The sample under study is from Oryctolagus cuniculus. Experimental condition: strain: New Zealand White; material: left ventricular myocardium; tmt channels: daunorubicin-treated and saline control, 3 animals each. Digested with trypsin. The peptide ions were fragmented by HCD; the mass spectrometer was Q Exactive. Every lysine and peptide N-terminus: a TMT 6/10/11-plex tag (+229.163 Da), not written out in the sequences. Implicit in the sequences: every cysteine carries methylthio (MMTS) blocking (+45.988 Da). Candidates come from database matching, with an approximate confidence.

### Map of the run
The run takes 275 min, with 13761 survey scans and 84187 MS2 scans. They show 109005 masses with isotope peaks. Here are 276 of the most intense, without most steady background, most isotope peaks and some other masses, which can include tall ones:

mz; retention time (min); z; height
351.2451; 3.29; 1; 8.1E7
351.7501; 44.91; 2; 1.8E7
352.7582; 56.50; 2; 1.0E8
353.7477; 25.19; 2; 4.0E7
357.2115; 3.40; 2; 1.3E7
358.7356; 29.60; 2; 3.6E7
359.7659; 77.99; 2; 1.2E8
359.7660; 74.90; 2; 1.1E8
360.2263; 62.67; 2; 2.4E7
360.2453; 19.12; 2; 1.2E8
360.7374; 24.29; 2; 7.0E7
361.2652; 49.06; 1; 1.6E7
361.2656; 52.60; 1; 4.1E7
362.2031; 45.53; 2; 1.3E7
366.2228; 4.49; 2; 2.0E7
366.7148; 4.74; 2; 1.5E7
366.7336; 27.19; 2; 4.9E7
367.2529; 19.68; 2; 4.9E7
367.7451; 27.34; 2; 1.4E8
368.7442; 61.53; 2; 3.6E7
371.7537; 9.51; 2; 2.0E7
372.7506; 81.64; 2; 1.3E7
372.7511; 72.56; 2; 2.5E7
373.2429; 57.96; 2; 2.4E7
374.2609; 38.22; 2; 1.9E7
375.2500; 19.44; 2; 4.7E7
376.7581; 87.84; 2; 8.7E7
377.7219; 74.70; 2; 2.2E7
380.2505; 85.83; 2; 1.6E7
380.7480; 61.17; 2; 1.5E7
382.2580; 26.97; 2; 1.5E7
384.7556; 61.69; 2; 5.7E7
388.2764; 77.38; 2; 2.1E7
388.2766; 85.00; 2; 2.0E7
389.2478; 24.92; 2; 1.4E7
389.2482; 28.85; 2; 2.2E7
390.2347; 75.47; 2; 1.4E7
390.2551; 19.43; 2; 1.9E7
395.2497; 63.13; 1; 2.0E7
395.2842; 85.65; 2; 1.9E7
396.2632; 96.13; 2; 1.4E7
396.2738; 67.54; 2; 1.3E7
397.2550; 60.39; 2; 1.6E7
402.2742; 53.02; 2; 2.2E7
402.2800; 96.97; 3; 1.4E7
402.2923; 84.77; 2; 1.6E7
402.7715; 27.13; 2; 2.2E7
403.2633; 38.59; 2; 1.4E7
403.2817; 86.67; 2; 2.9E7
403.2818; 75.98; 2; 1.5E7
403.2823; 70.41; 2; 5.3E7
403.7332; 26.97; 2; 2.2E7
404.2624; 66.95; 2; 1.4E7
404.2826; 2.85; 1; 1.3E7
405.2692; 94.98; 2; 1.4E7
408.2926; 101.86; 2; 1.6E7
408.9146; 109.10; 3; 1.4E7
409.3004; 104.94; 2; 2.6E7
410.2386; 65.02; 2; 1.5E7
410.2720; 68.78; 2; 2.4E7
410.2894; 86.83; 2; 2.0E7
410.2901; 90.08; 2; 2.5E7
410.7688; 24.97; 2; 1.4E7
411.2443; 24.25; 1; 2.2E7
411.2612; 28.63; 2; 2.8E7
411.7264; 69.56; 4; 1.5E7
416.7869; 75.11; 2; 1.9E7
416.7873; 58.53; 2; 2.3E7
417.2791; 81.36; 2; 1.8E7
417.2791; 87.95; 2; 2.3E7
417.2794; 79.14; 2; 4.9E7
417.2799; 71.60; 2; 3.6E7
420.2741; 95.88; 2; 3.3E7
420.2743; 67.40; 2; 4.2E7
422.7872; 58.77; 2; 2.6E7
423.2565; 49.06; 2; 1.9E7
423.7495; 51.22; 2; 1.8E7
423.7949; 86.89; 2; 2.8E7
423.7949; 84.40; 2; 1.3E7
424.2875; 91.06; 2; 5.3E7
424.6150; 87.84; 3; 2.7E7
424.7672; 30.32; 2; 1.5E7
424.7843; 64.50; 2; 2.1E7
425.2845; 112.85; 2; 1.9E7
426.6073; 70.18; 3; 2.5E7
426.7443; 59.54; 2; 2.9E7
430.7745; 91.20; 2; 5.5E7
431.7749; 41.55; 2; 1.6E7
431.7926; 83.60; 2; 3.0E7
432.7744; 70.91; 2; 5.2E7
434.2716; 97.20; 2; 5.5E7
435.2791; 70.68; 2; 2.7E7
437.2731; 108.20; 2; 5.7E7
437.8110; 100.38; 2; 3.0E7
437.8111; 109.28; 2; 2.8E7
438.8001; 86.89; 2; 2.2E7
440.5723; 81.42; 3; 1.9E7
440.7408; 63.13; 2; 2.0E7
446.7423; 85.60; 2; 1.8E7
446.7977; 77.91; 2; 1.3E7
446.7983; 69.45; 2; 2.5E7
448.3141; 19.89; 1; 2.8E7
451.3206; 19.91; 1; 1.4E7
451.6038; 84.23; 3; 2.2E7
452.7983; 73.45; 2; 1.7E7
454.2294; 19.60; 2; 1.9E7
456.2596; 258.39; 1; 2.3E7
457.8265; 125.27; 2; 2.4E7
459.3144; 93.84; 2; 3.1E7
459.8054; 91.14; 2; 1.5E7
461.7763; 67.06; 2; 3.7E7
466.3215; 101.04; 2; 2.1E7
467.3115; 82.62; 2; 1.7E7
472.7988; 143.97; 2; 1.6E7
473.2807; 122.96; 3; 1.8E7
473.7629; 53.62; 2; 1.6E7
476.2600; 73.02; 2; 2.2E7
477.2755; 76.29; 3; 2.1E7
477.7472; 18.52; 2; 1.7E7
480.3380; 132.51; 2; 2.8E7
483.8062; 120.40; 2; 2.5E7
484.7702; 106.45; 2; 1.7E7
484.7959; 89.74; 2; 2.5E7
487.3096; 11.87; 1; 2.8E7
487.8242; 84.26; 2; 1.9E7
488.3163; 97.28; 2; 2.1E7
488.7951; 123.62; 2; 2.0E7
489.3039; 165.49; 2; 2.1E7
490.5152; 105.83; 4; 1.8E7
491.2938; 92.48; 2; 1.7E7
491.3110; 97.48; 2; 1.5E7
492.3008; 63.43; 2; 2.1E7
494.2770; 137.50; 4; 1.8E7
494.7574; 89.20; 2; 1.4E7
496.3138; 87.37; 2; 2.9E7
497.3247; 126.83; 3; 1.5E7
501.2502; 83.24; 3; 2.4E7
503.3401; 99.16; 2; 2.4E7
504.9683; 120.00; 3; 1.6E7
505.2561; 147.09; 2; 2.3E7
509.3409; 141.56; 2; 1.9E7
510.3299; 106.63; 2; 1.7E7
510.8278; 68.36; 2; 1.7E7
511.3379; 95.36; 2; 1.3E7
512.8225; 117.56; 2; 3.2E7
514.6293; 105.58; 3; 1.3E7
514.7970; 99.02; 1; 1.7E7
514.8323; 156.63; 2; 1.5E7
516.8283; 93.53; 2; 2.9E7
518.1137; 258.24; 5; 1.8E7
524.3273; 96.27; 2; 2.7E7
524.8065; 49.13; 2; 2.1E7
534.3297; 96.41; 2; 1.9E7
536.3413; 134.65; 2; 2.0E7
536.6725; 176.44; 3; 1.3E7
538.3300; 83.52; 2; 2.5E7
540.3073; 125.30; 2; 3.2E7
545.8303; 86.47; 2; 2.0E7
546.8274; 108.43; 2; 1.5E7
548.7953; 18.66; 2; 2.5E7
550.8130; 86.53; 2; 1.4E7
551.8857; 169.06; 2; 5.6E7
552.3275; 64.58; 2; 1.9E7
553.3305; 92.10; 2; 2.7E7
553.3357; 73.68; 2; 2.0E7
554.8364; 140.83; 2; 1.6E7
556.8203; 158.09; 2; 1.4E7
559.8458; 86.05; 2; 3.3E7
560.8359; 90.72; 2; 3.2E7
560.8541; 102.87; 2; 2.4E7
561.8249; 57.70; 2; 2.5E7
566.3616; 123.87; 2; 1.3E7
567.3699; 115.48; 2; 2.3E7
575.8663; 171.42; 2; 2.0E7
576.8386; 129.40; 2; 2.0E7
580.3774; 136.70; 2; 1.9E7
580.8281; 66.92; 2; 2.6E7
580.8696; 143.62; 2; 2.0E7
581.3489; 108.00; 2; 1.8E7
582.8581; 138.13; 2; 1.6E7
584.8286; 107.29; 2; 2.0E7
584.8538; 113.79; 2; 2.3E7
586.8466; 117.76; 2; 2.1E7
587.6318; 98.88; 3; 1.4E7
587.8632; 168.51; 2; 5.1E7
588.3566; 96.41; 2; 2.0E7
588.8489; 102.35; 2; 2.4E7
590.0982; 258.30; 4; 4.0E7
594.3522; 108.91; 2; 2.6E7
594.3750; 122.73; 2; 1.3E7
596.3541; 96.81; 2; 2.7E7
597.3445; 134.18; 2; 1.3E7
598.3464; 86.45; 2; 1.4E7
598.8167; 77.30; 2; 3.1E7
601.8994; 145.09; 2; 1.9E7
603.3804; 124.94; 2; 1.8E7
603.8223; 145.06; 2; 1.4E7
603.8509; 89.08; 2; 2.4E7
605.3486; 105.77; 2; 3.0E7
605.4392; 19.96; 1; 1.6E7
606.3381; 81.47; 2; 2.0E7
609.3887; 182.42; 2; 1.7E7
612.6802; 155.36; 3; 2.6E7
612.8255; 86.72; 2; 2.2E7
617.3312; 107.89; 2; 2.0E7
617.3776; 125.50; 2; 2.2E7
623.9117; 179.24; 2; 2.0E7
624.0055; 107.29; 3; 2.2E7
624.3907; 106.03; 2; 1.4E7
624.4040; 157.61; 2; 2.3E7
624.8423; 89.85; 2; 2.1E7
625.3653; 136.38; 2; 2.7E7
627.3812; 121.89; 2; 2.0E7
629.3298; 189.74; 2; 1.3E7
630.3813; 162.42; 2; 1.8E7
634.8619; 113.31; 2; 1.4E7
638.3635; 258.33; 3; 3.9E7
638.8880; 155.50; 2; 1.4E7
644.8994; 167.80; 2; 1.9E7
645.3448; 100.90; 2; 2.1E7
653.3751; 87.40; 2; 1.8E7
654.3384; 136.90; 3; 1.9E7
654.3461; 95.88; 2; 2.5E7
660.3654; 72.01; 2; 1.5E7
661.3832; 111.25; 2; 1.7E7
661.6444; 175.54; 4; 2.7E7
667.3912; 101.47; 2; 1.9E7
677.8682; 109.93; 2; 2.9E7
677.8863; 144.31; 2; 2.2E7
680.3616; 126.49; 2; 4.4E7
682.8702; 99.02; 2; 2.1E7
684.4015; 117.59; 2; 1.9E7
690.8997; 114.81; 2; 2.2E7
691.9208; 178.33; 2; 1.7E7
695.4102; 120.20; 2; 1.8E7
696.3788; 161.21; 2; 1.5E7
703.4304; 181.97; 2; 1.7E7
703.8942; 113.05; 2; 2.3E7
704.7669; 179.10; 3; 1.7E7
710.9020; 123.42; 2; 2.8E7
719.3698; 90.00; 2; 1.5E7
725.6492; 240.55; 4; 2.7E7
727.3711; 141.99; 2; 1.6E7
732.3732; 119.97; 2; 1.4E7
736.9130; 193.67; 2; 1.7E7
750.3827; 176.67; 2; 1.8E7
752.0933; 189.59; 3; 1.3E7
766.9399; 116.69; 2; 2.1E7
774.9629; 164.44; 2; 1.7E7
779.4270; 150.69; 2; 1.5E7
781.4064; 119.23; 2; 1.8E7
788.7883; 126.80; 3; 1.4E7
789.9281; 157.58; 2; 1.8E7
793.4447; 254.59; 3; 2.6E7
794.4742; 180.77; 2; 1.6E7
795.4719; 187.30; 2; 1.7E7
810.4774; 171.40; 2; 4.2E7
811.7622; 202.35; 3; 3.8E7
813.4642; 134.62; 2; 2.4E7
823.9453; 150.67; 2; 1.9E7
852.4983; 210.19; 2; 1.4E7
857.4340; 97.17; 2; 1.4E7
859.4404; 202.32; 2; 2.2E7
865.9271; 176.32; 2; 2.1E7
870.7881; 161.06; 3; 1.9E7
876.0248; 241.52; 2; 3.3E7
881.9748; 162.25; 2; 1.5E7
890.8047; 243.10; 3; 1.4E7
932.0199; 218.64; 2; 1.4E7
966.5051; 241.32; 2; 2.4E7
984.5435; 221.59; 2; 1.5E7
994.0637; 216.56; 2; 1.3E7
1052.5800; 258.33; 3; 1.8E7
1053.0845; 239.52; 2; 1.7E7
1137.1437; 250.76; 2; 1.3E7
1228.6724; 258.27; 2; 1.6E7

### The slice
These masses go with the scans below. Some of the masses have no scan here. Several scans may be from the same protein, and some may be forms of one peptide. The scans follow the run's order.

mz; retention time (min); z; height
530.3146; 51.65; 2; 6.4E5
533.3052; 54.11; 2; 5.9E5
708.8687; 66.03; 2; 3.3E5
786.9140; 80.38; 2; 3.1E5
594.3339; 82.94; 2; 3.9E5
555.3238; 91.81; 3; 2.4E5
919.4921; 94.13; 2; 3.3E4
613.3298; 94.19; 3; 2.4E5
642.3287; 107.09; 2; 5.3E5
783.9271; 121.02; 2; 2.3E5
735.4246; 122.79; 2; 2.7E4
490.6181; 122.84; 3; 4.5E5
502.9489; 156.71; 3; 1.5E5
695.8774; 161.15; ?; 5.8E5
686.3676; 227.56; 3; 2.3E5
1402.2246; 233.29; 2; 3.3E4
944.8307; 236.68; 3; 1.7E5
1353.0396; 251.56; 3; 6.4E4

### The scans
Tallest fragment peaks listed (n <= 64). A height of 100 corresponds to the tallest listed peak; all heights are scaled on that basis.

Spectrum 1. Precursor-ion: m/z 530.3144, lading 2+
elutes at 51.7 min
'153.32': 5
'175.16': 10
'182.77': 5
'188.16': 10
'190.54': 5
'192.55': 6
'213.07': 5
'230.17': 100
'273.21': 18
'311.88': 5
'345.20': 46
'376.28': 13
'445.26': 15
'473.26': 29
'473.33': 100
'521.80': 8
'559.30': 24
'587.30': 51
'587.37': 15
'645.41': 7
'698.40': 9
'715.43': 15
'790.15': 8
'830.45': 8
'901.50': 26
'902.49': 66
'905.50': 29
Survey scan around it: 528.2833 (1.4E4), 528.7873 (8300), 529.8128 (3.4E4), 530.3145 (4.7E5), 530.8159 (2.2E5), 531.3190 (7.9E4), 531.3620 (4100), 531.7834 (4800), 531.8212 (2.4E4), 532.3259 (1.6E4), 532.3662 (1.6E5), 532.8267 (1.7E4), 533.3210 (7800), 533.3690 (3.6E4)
Interpretation: unknown

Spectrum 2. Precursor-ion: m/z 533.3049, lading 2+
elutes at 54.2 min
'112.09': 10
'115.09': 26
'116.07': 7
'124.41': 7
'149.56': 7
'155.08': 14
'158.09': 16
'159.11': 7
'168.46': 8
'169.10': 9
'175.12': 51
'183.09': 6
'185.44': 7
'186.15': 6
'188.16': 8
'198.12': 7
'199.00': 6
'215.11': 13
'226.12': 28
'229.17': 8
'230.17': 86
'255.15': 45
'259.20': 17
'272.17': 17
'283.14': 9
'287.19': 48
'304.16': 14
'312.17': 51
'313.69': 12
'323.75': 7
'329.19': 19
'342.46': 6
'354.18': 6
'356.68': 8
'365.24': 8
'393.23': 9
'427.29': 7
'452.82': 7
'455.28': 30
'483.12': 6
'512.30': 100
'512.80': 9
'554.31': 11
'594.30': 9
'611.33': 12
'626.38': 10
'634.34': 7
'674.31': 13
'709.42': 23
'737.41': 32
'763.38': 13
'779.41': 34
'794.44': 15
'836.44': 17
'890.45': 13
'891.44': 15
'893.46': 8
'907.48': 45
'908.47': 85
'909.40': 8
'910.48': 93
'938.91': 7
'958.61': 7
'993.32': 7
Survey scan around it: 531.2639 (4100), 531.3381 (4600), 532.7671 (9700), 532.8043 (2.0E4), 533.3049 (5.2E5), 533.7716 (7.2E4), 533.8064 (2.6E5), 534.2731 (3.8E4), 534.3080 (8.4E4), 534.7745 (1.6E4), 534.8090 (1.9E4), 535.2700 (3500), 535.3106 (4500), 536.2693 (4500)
Interpretation: GAPGPQGPR (high, 98%)
Fragment ions: 512.30 -> b4; 230.17 -> intact tag; 175.12 -> y1; 312.17 -> y3-NH3; 287.19 -> b1; 255.15 -> y2-NH3; 779.41 -> y8; 737.41 -> b6; 455.28 -> b3; 226.12 -> int(PQ); 709.42 -> a6; 329.19 -> y3; 272.17 -> y2; 259.20 -> a1; 158.09 -> y1-NH3; 794.44 -> b7; 155.08 -> int(PG); 611.33 -> y6; 554.31 -> y5; 112.09 -> imm. R-NH3; 283.14 -> int(GPQ); 169.10 -> int(AP); 594.30 -> y6-NH3; 427.29 -> a3; 198.12 -> int(PQ-CO)

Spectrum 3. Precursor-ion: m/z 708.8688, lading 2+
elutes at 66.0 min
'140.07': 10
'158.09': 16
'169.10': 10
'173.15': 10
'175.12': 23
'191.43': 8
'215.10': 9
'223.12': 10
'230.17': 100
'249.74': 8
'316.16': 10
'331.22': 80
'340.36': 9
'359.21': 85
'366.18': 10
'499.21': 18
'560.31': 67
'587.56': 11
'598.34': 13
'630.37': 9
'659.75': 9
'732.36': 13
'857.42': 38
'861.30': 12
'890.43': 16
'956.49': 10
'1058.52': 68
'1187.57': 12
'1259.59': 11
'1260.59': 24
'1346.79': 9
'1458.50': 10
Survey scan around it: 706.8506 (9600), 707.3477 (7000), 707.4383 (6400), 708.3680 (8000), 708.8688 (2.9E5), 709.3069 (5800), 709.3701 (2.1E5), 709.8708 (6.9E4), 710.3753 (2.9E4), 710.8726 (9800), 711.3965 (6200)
Interpretation: EPAASGDVQGTR (high, 99%)
Fragment ions: 230.17 -> intact tag; 359.21 -> b1; 331.22 -> a1; 1058.52 -> y11; 560.31 -> y5; 857.42 -> b7; 175.12 -> y1; 499.21 -> int(PAASGD); 158.09 -> y1-NH3; 890.43 -> y9; 598.34 -> b4; 732.36 -> y7; 316.16 -> y3-NH3; 169.10 -> int(PA); 956.49 -> b8; 215.10 -> int(DV)

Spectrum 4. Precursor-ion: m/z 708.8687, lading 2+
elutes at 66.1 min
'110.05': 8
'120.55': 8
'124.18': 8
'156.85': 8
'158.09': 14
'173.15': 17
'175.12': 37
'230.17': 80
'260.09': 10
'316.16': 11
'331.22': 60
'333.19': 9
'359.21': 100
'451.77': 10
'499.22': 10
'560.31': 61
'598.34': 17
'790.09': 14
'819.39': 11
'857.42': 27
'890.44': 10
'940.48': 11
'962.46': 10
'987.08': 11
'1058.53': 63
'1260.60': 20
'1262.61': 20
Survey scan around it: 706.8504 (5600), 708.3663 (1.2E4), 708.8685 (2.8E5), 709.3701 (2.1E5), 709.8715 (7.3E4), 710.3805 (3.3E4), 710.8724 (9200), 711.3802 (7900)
The same precursor as scan 3 and at about the same time. Recurring here: that scan's b1, b4, b7, y1, y5, y9 and y11.
Interpretation: EPAASGDVQGTR (high, 99%)
Fragment ions: 359.21 -> b1; 230.17 -> intact tag; 1058.53 -> y11; 560.31 -> y5; 331.22 -> a1; 175.12 -> y1; 857.42 -> b7; 598.34 -> b4; 158.09 -> y1-NH3; 316.16 -> y3-NH3; 819.39 -> y8; 890.44 -> y9; 260.09 -> int(SGD); 499.22 -> int(PAASGD); 333.19 -> y3

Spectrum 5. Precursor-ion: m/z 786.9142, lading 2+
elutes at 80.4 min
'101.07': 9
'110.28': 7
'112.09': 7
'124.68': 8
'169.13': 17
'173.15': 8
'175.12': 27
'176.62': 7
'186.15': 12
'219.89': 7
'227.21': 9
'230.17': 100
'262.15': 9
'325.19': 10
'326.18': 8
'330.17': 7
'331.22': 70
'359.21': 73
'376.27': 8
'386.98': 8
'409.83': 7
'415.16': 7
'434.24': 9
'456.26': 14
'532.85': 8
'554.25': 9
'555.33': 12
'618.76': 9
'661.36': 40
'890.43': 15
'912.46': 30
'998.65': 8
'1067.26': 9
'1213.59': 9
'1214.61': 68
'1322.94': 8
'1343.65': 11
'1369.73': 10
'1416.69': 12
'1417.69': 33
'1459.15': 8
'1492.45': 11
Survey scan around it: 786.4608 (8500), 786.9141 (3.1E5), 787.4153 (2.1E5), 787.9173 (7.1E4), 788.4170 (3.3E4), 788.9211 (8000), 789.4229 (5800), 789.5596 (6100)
Interpretation: EPVQGGDVQATSR (high, 99%)
Fragment ions: 230.17 -> intact tag; 359.21 -> b1; 331.22 -> a1; 1214.61 -> y12; 661.36 -> y6; 912.46 -> b7; 175.12 -> y1; 890.43 -> y9; 456.26 -> b2; 555.33 -> b3; 325.19 -> int(PVQ); 101.07 -> imm. Q; 434.24 -> y4; 554.25 -> int(PVQGGD); 262.15 -> y2; 112.09 -> imm. R-NH3

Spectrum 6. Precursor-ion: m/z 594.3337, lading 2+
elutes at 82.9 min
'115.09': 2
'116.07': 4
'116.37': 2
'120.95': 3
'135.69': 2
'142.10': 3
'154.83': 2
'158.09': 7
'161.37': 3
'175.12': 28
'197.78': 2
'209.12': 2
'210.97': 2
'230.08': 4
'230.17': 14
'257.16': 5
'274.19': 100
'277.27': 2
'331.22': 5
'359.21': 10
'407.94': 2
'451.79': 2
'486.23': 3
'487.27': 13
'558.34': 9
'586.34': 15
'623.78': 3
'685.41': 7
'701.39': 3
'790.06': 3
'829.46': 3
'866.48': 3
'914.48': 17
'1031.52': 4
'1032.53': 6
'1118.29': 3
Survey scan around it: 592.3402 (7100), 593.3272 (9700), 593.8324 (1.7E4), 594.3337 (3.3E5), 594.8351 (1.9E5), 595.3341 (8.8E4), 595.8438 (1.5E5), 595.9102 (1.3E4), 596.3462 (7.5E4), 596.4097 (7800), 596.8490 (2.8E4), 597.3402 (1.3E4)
Interpretation: EQVVGGDVR (high, 99%)
Fragment ions: 274.19 -> y2; 175.12 -> y1; 914.48 -> b7; 586.34 -> b3; 230.17 -> intact tag; 487.27 -> b2; 359.21 -> b1; 558.34 -> a3; 158.09 -> y1-NH3; 685.41 -> b4; 257.16 -> y2-NH3; 331.22 -> a1; 230.08 -> int(GGD); 486.23 -> y5-NH3; 829.46 -> y8; 701.39 -> y7

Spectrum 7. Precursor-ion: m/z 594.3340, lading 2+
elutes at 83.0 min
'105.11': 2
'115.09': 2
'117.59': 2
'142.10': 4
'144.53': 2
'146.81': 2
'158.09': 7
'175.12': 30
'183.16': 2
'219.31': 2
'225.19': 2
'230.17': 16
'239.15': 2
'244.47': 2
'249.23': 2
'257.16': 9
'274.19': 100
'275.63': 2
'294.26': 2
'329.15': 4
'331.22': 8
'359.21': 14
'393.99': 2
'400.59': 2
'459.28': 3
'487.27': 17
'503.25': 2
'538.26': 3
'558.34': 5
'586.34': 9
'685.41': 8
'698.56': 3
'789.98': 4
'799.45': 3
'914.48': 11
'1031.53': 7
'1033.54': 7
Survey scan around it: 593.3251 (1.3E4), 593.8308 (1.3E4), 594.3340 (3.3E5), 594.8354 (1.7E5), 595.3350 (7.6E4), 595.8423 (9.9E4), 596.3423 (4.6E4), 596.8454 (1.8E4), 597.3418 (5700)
The same precursor as scan 6 and at about the same time. Shared peaks include that scan's b1, b2, b3, b4, b7, y1 and y2.
Interpretation: EQVVGGDVR (high, 99%)
Fragment ions: 274.19 -> y2; 175.12 -> y1; 487.27 -> b2; 230.17 -> intact tag; 359.21 -> b1; 914.48 -> b7; 586.34 -> b3; 257.16 -> y2-NH3; 685.41 -> b4; 331.22 -> a1; 158.09 -> y1-NH3; 558.34 -> a3; 329.15 -> int(VGGD); 459.28 -> a2; 799.45 -> b6; 503.25 -> y5

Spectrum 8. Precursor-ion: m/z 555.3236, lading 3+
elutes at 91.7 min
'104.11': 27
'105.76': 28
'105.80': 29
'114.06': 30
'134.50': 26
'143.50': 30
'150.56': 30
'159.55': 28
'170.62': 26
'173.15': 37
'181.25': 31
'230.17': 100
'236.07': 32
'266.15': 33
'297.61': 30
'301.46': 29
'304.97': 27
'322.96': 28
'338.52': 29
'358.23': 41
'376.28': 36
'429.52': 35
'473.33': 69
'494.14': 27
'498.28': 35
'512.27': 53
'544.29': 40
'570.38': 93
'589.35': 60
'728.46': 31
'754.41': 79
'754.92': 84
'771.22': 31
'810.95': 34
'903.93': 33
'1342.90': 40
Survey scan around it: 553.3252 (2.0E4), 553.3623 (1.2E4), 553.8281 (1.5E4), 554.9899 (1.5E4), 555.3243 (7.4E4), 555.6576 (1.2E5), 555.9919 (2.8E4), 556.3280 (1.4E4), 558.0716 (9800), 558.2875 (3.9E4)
Interpretation: QEGPRPEAPPK (high, 99%)
Fragment ions: 230.17 -> intact tag; 570.38 -> y3; 473.33 -> y2; 589.35 -> y9^2; 512.27 -> b7^2; 358.23 -> b1; 544.29 -> b3; 376.28 -> y1

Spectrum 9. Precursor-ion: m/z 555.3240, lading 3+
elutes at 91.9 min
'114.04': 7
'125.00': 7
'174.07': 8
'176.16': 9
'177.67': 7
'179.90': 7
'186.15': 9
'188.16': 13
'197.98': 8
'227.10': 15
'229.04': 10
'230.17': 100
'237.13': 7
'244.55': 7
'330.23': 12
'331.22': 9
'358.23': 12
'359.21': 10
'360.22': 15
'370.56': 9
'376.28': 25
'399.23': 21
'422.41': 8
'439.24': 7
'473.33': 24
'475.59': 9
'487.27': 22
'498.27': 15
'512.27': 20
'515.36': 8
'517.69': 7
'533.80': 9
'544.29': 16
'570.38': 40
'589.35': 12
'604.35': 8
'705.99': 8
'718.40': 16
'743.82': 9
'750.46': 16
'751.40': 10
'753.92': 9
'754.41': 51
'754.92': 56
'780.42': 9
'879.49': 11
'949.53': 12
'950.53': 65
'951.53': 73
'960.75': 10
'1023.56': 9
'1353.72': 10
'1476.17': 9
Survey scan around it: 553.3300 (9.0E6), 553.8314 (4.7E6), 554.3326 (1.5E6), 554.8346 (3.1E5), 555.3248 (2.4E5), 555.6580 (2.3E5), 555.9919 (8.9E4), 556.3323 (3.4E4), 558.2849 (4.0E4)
The same precursor as scan 8 and at about the same time. Recurring here: scan 8's b1, b3, b7^2, y1, y2, y3 and y9^2.
Interpretation: QEGPRPEAPPK (high, 99%)
Fragment ions: 230.17 -> intact tag; 570.38 -> y3; 376.28 -> y1; 473.33 -> y2; 487.27 -> b2; 399.23 -> b5^2; 512.27 -> b7^2; 544.29 -> b3; 589.35 -> y9^2; 330.23 -> a1; 358.23 -> b1; 780.42 -> b5-NH3; 439.24 -> b6-NH3^2

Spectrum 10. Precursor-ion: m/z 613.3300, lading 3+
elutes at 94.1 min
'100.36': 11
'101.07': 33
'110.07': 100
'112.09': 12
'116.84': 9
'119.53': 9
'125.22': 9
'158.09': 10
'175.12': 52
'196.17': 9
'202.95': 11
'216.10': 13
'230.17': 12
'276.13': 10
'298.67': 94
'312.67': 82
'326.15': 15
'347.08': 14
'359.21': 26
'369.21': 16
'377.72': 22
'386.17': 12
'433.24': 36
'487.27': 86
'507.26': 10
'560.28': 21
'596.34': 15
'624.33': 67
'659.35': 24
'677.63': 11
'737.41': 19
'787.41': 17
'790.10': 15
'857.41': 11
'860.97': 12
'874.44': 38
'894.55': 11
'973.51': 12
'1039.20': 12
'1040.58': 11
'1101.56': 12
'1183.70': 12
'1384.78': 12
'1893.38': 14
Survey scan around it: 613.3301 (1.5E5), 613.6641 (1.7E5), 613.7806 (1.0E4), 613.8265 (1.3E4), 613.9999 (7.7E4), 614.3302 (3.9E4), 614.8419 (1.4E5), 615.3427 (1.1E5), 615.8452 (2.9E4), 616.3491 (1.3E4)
Interpretation: EQHLQVSQVQAGER (high, 99%)
Fragment ions: 110.07 -> imm. H; 487.27 -> b2; 312.67 -> b3^2; 624.33 -> b3; 175.12 -> y1; 874.44 -> y8; 433.24 -> b5^2; 101.07 -> imm. Q; 359.21 -> b1; 659.35 -> y6; 560.28 -> y5; 737.41 -> b4; 787.41 -> y7; 369.21 -> b4^2; 596.34 -> a3; 216.10 -> int(SQ); 230.17 -> intact tag; 973.51 -> y9; 386.17 -> int(QAGE); 112.09 -> imm. R-NH3; 1101.56 -> y10; 857.41 -> y8-NH3; 158.09 -> y1-NH3

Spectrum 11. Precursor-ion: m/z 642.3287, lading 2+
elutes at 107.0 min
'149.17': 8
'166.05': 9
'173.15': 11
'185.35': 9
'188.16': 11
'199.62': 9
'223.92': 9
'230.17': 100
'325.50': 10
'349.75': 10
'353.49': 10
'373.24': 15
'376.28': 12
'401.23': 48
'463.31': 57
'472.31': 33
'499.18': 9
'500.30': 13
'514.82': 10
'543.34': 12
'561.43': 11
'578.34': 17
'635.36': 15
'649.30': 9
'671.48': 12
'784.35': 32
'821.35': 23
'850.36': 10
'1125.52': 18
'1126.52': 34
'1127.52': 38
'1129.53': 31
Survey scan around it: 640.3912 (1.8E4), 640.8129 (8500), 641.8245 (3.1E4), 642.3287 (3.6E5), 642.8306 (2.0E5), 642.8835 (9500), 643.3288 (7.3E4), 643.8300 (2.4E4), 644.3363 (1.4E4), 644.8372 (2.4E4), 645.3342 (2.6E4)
Interpretation: GNVCGDSK (high, 99%)
Fragment ions: 230.17 -> intact tag; 463.31 -> y2; 401.23 -> b2; 472.31 -> a3; 784.35 -> y5; 821.35 -> b6; 578.34 -> y3; 635.36 -> y4; 373.24 -> a2; 500.30 -> b3; 376.28 -> y1; 649.30 -> b4

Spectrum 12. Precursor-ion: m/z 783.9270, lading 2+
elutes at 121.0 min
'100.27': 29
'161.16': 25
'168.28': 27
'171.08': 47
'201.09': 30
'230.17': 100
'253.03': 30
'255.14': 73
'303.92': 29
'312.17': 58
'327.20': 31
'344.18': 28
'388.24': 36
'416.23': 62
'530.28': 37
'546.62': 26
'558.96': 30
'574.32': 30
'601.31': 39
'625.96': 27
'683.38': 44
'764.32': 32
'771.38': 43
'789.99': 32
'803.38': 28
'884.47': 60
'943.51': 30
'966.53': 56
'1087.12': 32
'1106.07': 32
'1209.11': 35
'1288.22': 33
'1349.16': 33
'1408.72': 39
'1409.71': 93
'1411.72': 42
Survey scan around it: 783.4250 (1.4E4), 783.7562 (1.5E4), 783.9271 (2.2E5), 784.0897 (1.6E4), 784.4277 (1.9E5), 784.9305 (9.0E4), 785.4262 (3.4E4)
Interpretation: GEGGAP(ox)GLP(ox)GIAGPR (low, 40%)
Fragment ions: 230.17 -> intact tag; 255.14 -> y2-NH3; 416.23 -> b2; 884.47 -> b8; 312.17 -> y3-NH3; 966.53 -> y10; 683.38 -> y7; 771.38 -> b7; 601.31 -> b5; 530.28 -> b4; 388.24 -> a2

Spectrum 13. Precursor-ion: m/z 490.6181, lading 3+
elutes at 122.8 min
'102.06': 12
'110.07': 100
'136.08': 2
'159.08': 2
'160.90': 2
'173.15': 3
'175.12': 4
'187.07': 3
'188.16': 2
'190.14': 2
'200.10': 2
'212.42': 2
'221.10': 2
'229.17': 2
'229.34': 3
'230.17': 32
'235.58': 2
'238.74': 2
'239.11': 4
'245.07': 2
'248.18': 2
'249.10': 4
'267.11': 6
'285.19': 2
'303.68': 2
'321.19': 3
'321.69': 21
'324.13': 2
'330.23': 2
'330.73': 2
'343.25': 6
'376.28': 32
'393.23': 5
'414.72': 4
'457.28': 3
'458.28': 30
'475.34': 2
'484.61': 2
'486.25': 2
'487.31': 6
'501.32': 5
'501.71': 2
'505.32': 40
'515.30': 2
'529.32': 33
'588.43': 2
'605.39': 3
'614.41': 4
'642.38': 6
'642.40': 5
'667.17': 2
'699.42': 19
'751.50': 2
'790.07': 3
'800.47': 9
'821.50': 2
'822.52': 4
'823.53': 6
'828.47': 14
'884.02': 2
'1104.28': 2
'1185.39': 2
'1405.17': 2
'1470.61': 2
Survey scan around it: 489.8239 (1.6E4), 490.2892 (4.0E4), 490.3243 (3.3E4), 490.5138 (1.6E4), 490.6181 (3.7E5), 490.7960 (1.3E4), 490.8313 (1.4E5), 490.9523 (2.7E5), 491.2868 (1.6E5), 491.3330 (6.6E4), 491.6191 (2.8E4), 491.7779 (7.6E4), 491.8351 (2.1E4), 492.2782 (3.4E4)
Interpretation: LDAIGEHEK (high, 99%)
Fragment ions: 110.07 -> imm. H; 505.32 -> y2; 529.32 -> b3; 230.17 -> intact tag; 376.28 -> y1; 458.28 -> b2; 321.69 -> y3^2; 699.42 -> b5; 828.47 -> b6; 102.06 -> imm. E; 800.47 -> a6; 487.31 -> y2-H2O; 267.11 -> int(EH); 343.25 -> b1; 642.38 -> y3; 501.32 -> a3; 642.40 -> b4; 614.41 -> a4; 239.11 -> int(EH-CO); 414.72 -> y5^2; 249.10 -> int(EH-H2O); 187.07 -> int(DA); 484.61 -> precursor-H2O^3; 159.08 -> int(DA-CO); 324.13 -> int(GEH)

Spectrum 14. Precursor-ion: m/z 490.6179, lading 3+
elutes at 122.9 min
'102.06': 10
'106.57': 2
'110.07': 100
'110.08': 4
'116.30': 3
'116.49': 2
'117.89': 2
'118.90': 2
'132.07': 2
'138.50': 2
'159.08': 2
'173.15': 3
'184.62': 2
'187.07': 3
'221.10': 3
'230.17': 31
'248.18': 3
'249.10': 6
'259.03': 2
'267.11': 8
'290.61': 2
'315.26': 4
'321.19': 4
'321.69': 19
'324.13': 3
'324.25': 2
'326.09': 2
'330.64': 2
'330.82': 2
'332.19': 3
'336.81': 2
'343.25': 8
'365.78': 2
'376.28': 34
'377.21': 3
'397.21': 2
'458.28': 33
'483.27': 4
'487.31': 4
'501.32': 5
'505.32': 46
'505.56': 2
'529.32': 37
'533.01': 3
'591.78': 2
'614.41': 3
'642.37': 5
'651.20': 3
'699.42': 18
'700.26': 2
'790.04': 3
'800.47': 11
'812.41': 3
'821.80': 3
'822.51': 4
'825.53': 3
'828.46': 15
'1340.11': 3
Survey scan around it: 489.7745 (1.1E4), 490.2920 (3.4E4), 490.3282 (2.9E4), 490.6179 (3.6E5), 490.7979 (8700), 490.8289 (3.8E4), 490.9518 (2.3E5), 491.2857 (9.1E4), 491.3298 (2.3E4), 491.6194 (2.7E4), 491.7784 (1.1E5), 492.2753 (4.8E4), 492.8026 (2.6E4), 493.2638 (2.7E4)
Same precursor as scan 13 and at about the same time. The peaks in common include that scan's b2, b3, b5, b6, y1, y2, y3 and y3^2.
Interpretation: LDAIGEHEK (high, 99%)
Fragment ions: 110.07 -> imm. H; 505.32 -> y2; 529.32 -> b3; 376.28 -> y1; 458.28 -> b2; 230.17 -> intact tag; 321.69 -> y3^2; 699.42 -> b5; 828.46 -> b6; 800.47 -> a6; 102.06 -> imm. E; 343.25 -> b1; 267.11 -> int(EH); 249.10 -> int(EH-H2O); 501.32 -> a3; 642.37 -> y3; 315.26 -> a1; 487.31 -> y2-H2O; 483.27 -> b7^2; 324.13 -> int(GEH); 187.07 -> int(DA); 377.21 -> y4-H2O^2; 159.08 -> int(DA-CO)

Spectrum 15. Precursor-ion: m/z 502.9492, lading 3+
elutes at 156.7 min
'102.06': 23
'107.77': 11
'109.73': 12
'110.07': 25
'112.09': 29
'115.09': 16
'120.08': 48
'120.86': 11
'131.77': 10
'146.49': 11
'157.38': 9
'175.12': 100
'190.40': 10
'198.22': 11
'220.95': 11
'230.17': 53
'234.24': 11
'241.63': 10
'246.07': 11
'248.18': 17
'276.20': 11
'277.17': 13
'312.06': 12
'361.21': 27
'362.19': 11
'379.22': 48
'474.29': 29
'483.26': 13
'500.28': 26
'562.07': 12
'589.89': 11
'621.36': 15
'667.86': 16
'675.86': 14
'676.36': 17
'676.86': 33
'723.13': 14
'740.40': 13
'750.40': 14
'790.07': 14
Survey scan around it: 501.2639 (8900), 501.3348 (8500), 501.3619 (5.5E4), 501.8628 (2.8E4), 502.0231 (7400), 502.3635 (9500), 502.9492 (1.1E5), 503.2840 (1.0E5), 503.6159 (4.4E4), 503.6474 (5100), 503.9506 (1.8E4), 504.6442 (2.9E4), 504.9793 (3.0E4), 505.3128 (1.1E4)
Interpretation: MLFETRPLDR (high, 99%)
Fragment ions: 175.12 -> y1; 230.17 -> intact tag; 379.22 -> y6^2; 120.08 -> imm. F; 474.29 -> b2; 112.09 -> imm. R-NH3; 361.21 -> b1; 500.28 -> y4; 102.06 -> imm. E; 621.36 -> b3; 750.40 -> b4; 740.40 -> y6-NH3; 483.26 -> y4-NH3

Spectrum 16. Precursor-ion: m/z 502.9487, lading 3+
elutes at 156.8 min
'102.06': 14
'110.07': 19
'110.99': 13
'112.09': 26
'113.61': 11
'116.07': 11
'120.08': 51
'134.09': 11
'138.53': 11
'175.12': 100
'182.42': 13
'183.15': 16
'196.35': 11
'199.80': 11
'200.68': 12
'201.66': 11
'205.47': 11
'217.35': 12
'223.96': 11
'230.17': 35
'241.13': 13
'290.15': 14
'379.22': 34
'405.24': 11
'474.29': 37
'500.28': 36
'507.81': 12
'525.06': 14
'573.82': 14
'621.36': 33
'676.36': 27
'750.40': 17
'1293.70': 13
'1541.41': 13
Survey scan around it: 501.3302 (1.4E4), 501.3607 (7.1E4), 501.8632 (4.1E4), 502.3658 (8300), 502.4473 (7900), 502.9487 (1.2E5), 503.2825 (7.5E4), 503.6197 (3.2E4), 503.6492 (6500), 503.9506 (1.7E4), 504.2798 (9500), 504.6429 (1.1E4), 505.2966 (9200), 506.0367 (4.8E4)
The same precursor as scan 15 and at about the same time. Recurring here: scan 15's b2, b3, b4, y1, y4 and y6^2.
Interpretation: MLFETRPLDR (high, 99%)
Fragment ions: 175.12 -> y1; 120.08 -> imm. F; 474.29 -> b2; 500.28 -> y4; 230.17 -> intact tag; 379.22 -> y6^2; 621.36 -> b3; 112.09 -> imm. R-NH3; 750.40 -> b4; 290.15 -> y2; 573.82 -> y9^2; 102.06 -> imm. E

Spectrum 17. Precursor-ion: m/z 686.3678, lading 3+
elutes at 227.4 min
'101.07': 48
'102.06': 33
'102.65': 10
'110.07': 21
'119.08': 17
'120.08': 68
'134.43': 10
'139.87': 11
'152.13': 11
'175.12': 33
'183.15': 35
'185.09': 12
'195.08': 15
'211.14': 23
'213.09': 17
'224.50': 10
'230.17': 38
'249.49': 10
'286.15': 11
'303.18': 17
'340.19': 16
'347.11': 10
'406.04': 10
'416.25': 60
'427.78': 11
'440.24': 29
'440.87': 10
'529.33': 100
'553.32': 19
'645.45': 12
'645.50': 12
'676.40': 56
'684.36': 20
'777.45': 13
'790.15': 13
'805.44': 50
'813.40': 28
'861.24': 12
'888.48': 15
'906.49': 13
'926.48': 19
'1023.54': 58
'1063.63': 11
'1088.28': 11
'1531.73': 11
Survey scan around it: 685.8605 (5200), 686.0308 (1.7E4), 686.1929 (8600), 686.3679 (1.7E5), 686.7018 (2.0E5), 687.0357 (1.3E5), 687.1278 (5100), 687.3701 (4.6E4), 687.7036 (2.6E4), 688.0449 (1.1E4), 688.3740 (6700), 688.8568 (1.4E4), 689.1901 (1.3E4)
Interpretation: WLFETQPLEMIHQR (high, 99%)
Fragment ions: 529.33 -> b2; 120.08 -> imm. F; 416.25 -> b1; 1023.54 -> y8; 676.40 -> b3; 805.44 -> b4; 101.07 -> imm. Q; 230.17 -> intact tag; 183.15 -> int(PL-CO); 102.06 -> imm. E; 175.12 -> y1; 440.24 -> y3; 813.40 -> y6; 211.14 -> int(PL); 110.07 -> imm. H; 684.36 -> y5; 926.48 -> y7; 553.32 -> y4; 303.18 -> y2; 340.19 -> int(PLE); 888.48 -> b5-H2O; 777.45 -> a4; 906.49 -> b5; 286.15 -> y2-NH3

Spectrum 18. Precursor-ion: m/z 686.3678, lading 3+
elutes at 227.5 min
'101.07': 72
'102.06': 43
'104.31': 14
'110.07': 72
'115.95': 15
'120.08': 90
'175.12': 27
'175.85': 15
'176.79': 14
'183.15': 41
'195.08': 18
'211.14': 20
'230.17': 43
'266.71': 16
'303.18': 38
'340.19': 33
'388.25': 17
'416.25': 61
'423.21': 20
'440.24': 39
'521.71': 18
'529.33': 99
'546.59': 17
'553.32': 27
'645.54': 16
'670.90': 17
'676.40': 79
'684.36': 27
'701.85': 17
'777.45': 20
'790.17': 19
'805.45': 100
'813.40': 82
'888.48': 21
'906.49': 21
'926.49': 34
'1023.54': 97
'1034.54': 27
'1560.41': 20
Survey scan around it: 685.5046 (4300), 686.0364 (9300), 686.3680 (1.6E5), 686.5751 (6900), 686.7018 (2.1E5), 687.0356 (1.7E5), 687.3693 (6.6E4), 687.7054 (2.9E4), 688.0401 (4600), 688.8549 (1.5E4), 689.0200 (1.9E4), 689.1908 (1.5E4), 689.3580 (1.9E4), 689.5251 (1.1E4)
The same precursor as scan 17 and at about the same time. Shared peaks include scan 17's y1, y2, y3, y4, y5, y6, y7 and y8.
Interpretation: WLFETQPLEMIHQR (high, 99%)
Fragment ions: 805.45 -> b4; 529.33 -> b2; 1023.54 -> y8; 120.08 -> imm. F; 813.40 -> y6; 676.40 -> b3; 101.07 -> imm. Q; 110.07 -> imm. H; 416.25 -> b1; 230.17 -> intact tag; 102.06 -> imm. E; 183.15 -> int(PL-CO); 440.24 -> y3; 303.18 -> y2; 926.49 -> y7; 340.19 -> int(PLE); 175.12 -> y1; 684.36 -> y5; 1034.54 -> b6; 553.32 -> y4; 888.48 -> b5-H2O; 906.49 -> b5; 423.21 -> y3-NH3; 211.14 -> int(PL); 777.45 -> a4; 388.25 -> a1

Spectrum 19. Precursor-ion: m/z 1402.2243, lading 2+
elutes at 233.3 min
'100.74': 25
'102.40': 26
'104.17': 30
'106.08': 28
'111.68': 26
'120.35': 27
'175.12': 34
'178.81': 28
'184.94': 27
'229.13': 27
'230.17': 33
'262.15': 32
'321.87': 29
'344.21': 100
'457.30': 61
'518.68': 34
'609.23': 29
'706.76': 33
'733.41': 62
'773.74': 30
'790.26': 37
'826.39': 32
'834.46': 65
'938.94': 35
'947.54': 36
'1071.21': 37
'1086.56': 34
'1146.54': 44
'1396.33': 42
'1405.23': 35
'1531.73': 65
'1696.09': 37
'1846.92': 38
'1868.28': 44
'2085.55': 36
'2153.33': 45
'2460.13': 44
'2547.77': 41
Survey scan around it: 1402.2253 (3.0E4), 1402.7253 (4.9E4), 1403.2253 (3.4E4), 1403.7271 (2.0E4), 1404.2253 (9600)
Interpretation: NLFETLPLDSIGQGEPSTLGNESR (fairly high, 90%)
Fragment ions: 344.21 -> b1; 834.46 -> b5; 1531.73 -> y15; 733.41 -> b4; 457.30 -> b2; 1146.54 -> y11; 947.54 -> b6; 175.12 -> y1; 230.17 -> intact tag; 262.15 -> y2

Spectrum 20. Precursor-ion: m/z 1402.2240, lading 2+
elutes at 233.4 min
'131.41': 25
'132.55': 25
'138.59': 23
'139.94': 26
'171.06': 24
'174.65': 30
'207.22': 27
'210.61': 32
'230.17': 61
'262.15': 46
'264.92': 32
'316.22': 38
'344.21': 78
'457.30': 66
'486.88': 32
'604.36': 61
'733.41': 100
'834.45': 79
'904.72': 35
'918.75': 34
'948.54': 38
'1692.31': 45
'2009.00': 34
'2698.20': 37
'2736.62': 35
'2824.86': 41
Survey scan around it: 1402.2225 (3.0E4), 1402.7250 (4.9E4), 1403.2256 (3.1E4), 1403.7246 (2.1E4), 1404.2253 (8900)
The same precursor as scan 19 and at about the same time. The peaks in common include scan 19's b1, b2, b4, b5 and y2.
Interpretation: NLFETLPLDSIGQGEPSTLGNESR (fairly high, 90%)
Fragment ions: 733.41 -> b4; 834.45 -> b5; 344.21 -> b1; 457.30 -> b2; 230.17 -> intact tag; 604.36 -> b3; 262.15 -> y2; 316.22 -> a1

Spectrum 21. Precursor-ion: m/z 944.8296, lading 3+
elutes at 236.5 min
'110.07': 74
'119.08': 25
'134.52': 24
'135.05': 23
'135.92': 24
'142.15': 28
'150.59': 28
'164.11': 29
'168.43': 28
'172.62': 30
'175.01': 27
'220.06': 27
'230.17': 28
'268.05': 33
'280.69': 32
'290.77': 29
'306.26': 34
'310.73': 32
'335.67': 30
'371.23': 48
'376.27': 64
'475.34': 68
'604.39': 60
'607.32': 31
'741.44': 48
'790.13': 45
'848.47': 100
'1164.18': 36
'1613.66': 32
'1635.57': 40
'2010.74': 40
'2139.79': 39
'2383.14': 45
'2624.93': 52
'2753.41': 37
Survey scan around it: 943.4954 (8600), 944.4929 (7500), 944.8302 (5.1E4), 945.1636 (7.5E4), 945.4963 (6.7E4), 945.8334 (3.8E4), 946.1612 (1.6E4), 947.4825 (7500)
Interpretation: LFQTEPLCAIQDSEGAIHEVK (fairly high, 90%)
Fragment ions: 848.47 -> b5; 110.07 -> imm. H; 475.34 -> y2; 376.27 -> y1; 604.39 -> y3; 371.23 -> y4^2; 741.44 -> y4; 230.17 -> intact tag

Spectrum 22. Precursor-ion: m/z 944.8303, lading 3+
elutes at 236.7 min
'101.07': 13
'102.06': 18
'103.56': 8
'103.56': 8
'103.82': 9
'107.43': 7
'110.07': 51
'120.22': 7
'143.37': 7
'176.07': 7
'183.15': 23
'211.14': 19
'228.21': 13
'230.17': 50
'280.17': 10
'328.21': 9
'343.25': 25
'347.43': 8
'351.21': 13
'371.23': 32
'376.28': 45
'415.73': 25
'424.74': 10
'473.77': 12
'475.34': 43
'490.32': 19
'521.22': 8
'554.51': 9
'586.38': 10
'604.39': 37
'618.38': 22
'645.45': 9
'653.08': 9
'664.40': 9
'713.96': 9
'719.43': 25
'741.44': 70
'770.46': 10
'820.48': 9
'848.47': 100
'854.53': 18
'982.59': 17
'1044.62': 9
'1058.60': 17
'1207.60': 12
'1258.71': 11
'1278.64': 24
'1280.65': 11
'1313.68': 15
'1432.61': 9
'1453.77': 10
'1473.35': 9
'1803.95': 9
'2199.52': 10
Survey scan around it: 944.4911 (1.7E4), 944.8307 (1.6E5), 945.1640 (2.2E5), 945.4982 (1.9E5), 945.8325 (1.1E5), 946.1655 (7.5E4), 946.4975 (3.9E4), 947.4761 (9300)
The same precursor as scan 21 and at about the same time. Recurring here: scan 21's b5, y1, y2, y3, y4 and y4^2.
Interpretation: LFQTEPLCAIQDSEGAIHEVK (high, 99%)
Fragment ions: 848.47 -> b5; 741.44 -> y4; 110.07 -> imm. H; 230.17 -> intact tag; 376.28 -> y1; 475.34 -> y2; 604.39 -> y3; 371.23 -> y4^2; 719.43 -> b4; 343.25 -> b1; 1278.64 -> b9; 183.15 -> int(PL-CO); 618.38 -> b3; 211.14 -> int(PL); 490.32 -> b2; 102.06 -> imm. E; 854.53 -> y5; 982.59 -> y7; 1058.60 -> b7; 1313.68 -> y10; 101.07 -> imm. Q; 1207.60 -> b8; 586.38 -> y3-H2O; 820.48 -> a5

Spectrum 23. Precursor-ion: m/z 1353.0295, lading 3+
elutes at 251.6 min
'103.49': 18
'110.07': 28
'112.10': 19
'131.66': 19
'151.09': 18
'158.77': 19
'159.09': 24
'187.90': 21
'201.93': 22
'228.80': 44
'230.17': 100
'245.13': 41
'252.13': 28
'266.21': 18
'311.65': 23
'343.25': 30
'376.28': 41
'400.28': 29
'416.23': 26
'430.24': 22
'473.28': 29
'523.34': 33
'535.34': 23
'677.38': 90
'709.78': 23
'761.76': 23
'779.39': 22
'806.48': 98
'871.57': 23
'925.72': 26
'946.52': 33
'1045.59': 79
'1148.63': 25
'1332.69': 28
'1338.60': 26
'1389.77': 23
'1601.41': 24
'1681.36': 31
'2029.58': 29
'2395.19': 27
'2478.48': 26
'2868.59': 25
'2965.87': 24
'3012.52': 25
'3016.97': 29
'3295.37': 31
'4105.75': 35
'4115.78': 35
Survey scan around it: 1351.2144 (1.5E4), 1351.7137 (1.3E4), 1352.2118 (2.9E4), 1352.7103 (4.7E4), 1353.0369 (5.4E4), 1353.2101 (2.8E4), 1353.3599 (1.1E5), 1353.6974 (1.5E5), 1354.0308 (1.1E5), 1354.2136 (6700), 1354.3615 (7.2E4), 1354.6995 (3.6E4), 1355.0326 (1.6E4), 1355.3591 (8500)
Interpretation: IGYNPATVPFVPISGWHGDNMLEPSPNMPWFK (fairly high, 90%)
Fragment ions: 230.17 -> intact tag; 806.48 -> y4; 677.38 -> b4; 1045.59 -> b8; 376.28 -> y1; 523.34 -> y2; 946.52 -> b7; 343.25 -> b1; 400.28 -> b2; 1332.69 -> y9; 110.07 -> imm. H; 1148.63 -> y7; 159.09 -> imm. W; 535.34 -> a3; 779.39 -> y11-NH3^2

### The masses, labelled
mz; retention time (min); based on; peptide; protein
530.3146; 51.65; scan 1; unknown; -
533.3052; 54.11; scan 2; GAPGPQGPR; COL3A1
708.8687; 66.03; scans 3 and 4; EPAASGDVQGTR; XIRP1
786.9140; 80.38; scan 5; EPVQGGDVQATSR; XIRP1
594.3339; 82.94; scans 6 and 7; EQVVGGDVR; XIRP1
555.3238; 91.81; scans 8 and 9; QEGPRPEAPPK; XIRP1
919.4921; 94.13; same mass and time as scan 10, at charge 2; EQHLQVSQVQAGER; XIRP1
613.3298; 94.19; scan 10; EQHLQVSQVQAGER; XIRP1
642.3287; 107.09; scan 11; GNVCGDSK; EEF1A2
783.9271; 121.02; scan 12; GEGGAP(ox)GLP(ox)GIAGPR (only a guess); COL3A1, if the peptide is right
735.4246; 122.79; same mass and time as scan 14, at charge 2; LDAIGEHEK; XIRP1
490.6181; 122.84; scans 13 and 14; LDAIGEHEK; XIRP1
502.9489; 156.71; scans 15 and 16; MLFETRPLDR; XIRP1
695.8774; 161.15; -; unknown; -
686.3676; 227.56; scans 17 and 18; WLFETQPLEMIHQR; XIRP1
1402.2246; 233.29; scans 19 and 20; NLFETLPLDSIGQGEPSTLGNESR; XIRP1
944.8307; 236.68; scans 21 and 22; LFQTEPLCAIQDSEGAIHEVK; XIRP1
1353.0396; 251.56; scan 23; IGYNPATVPFVPISGWHGDNMLEPSPNMPWFK; EEF1A2

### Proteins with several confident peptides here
- Scans 3, 4, 5, 6, 7, 8, 9, 10, 13, 14, 15, 16, 17, 18, 19, 20, 21 and 22: 10 peptides of Xin actin binding repeat containing 1 (XIRP1, G1U037). These scans cover residues 103-111, 116-128, 180-201, 233-253, 308-331, 363-371, 413-426, 439-449 and 504-517 of its 1691 residues.
- Scans 11 and 23: 2 peptides of Elongation factor 1-alpha 2 (EEF1A2, Q71V39). These scans cover residues 181-212 and 323-330 of its 463 residues.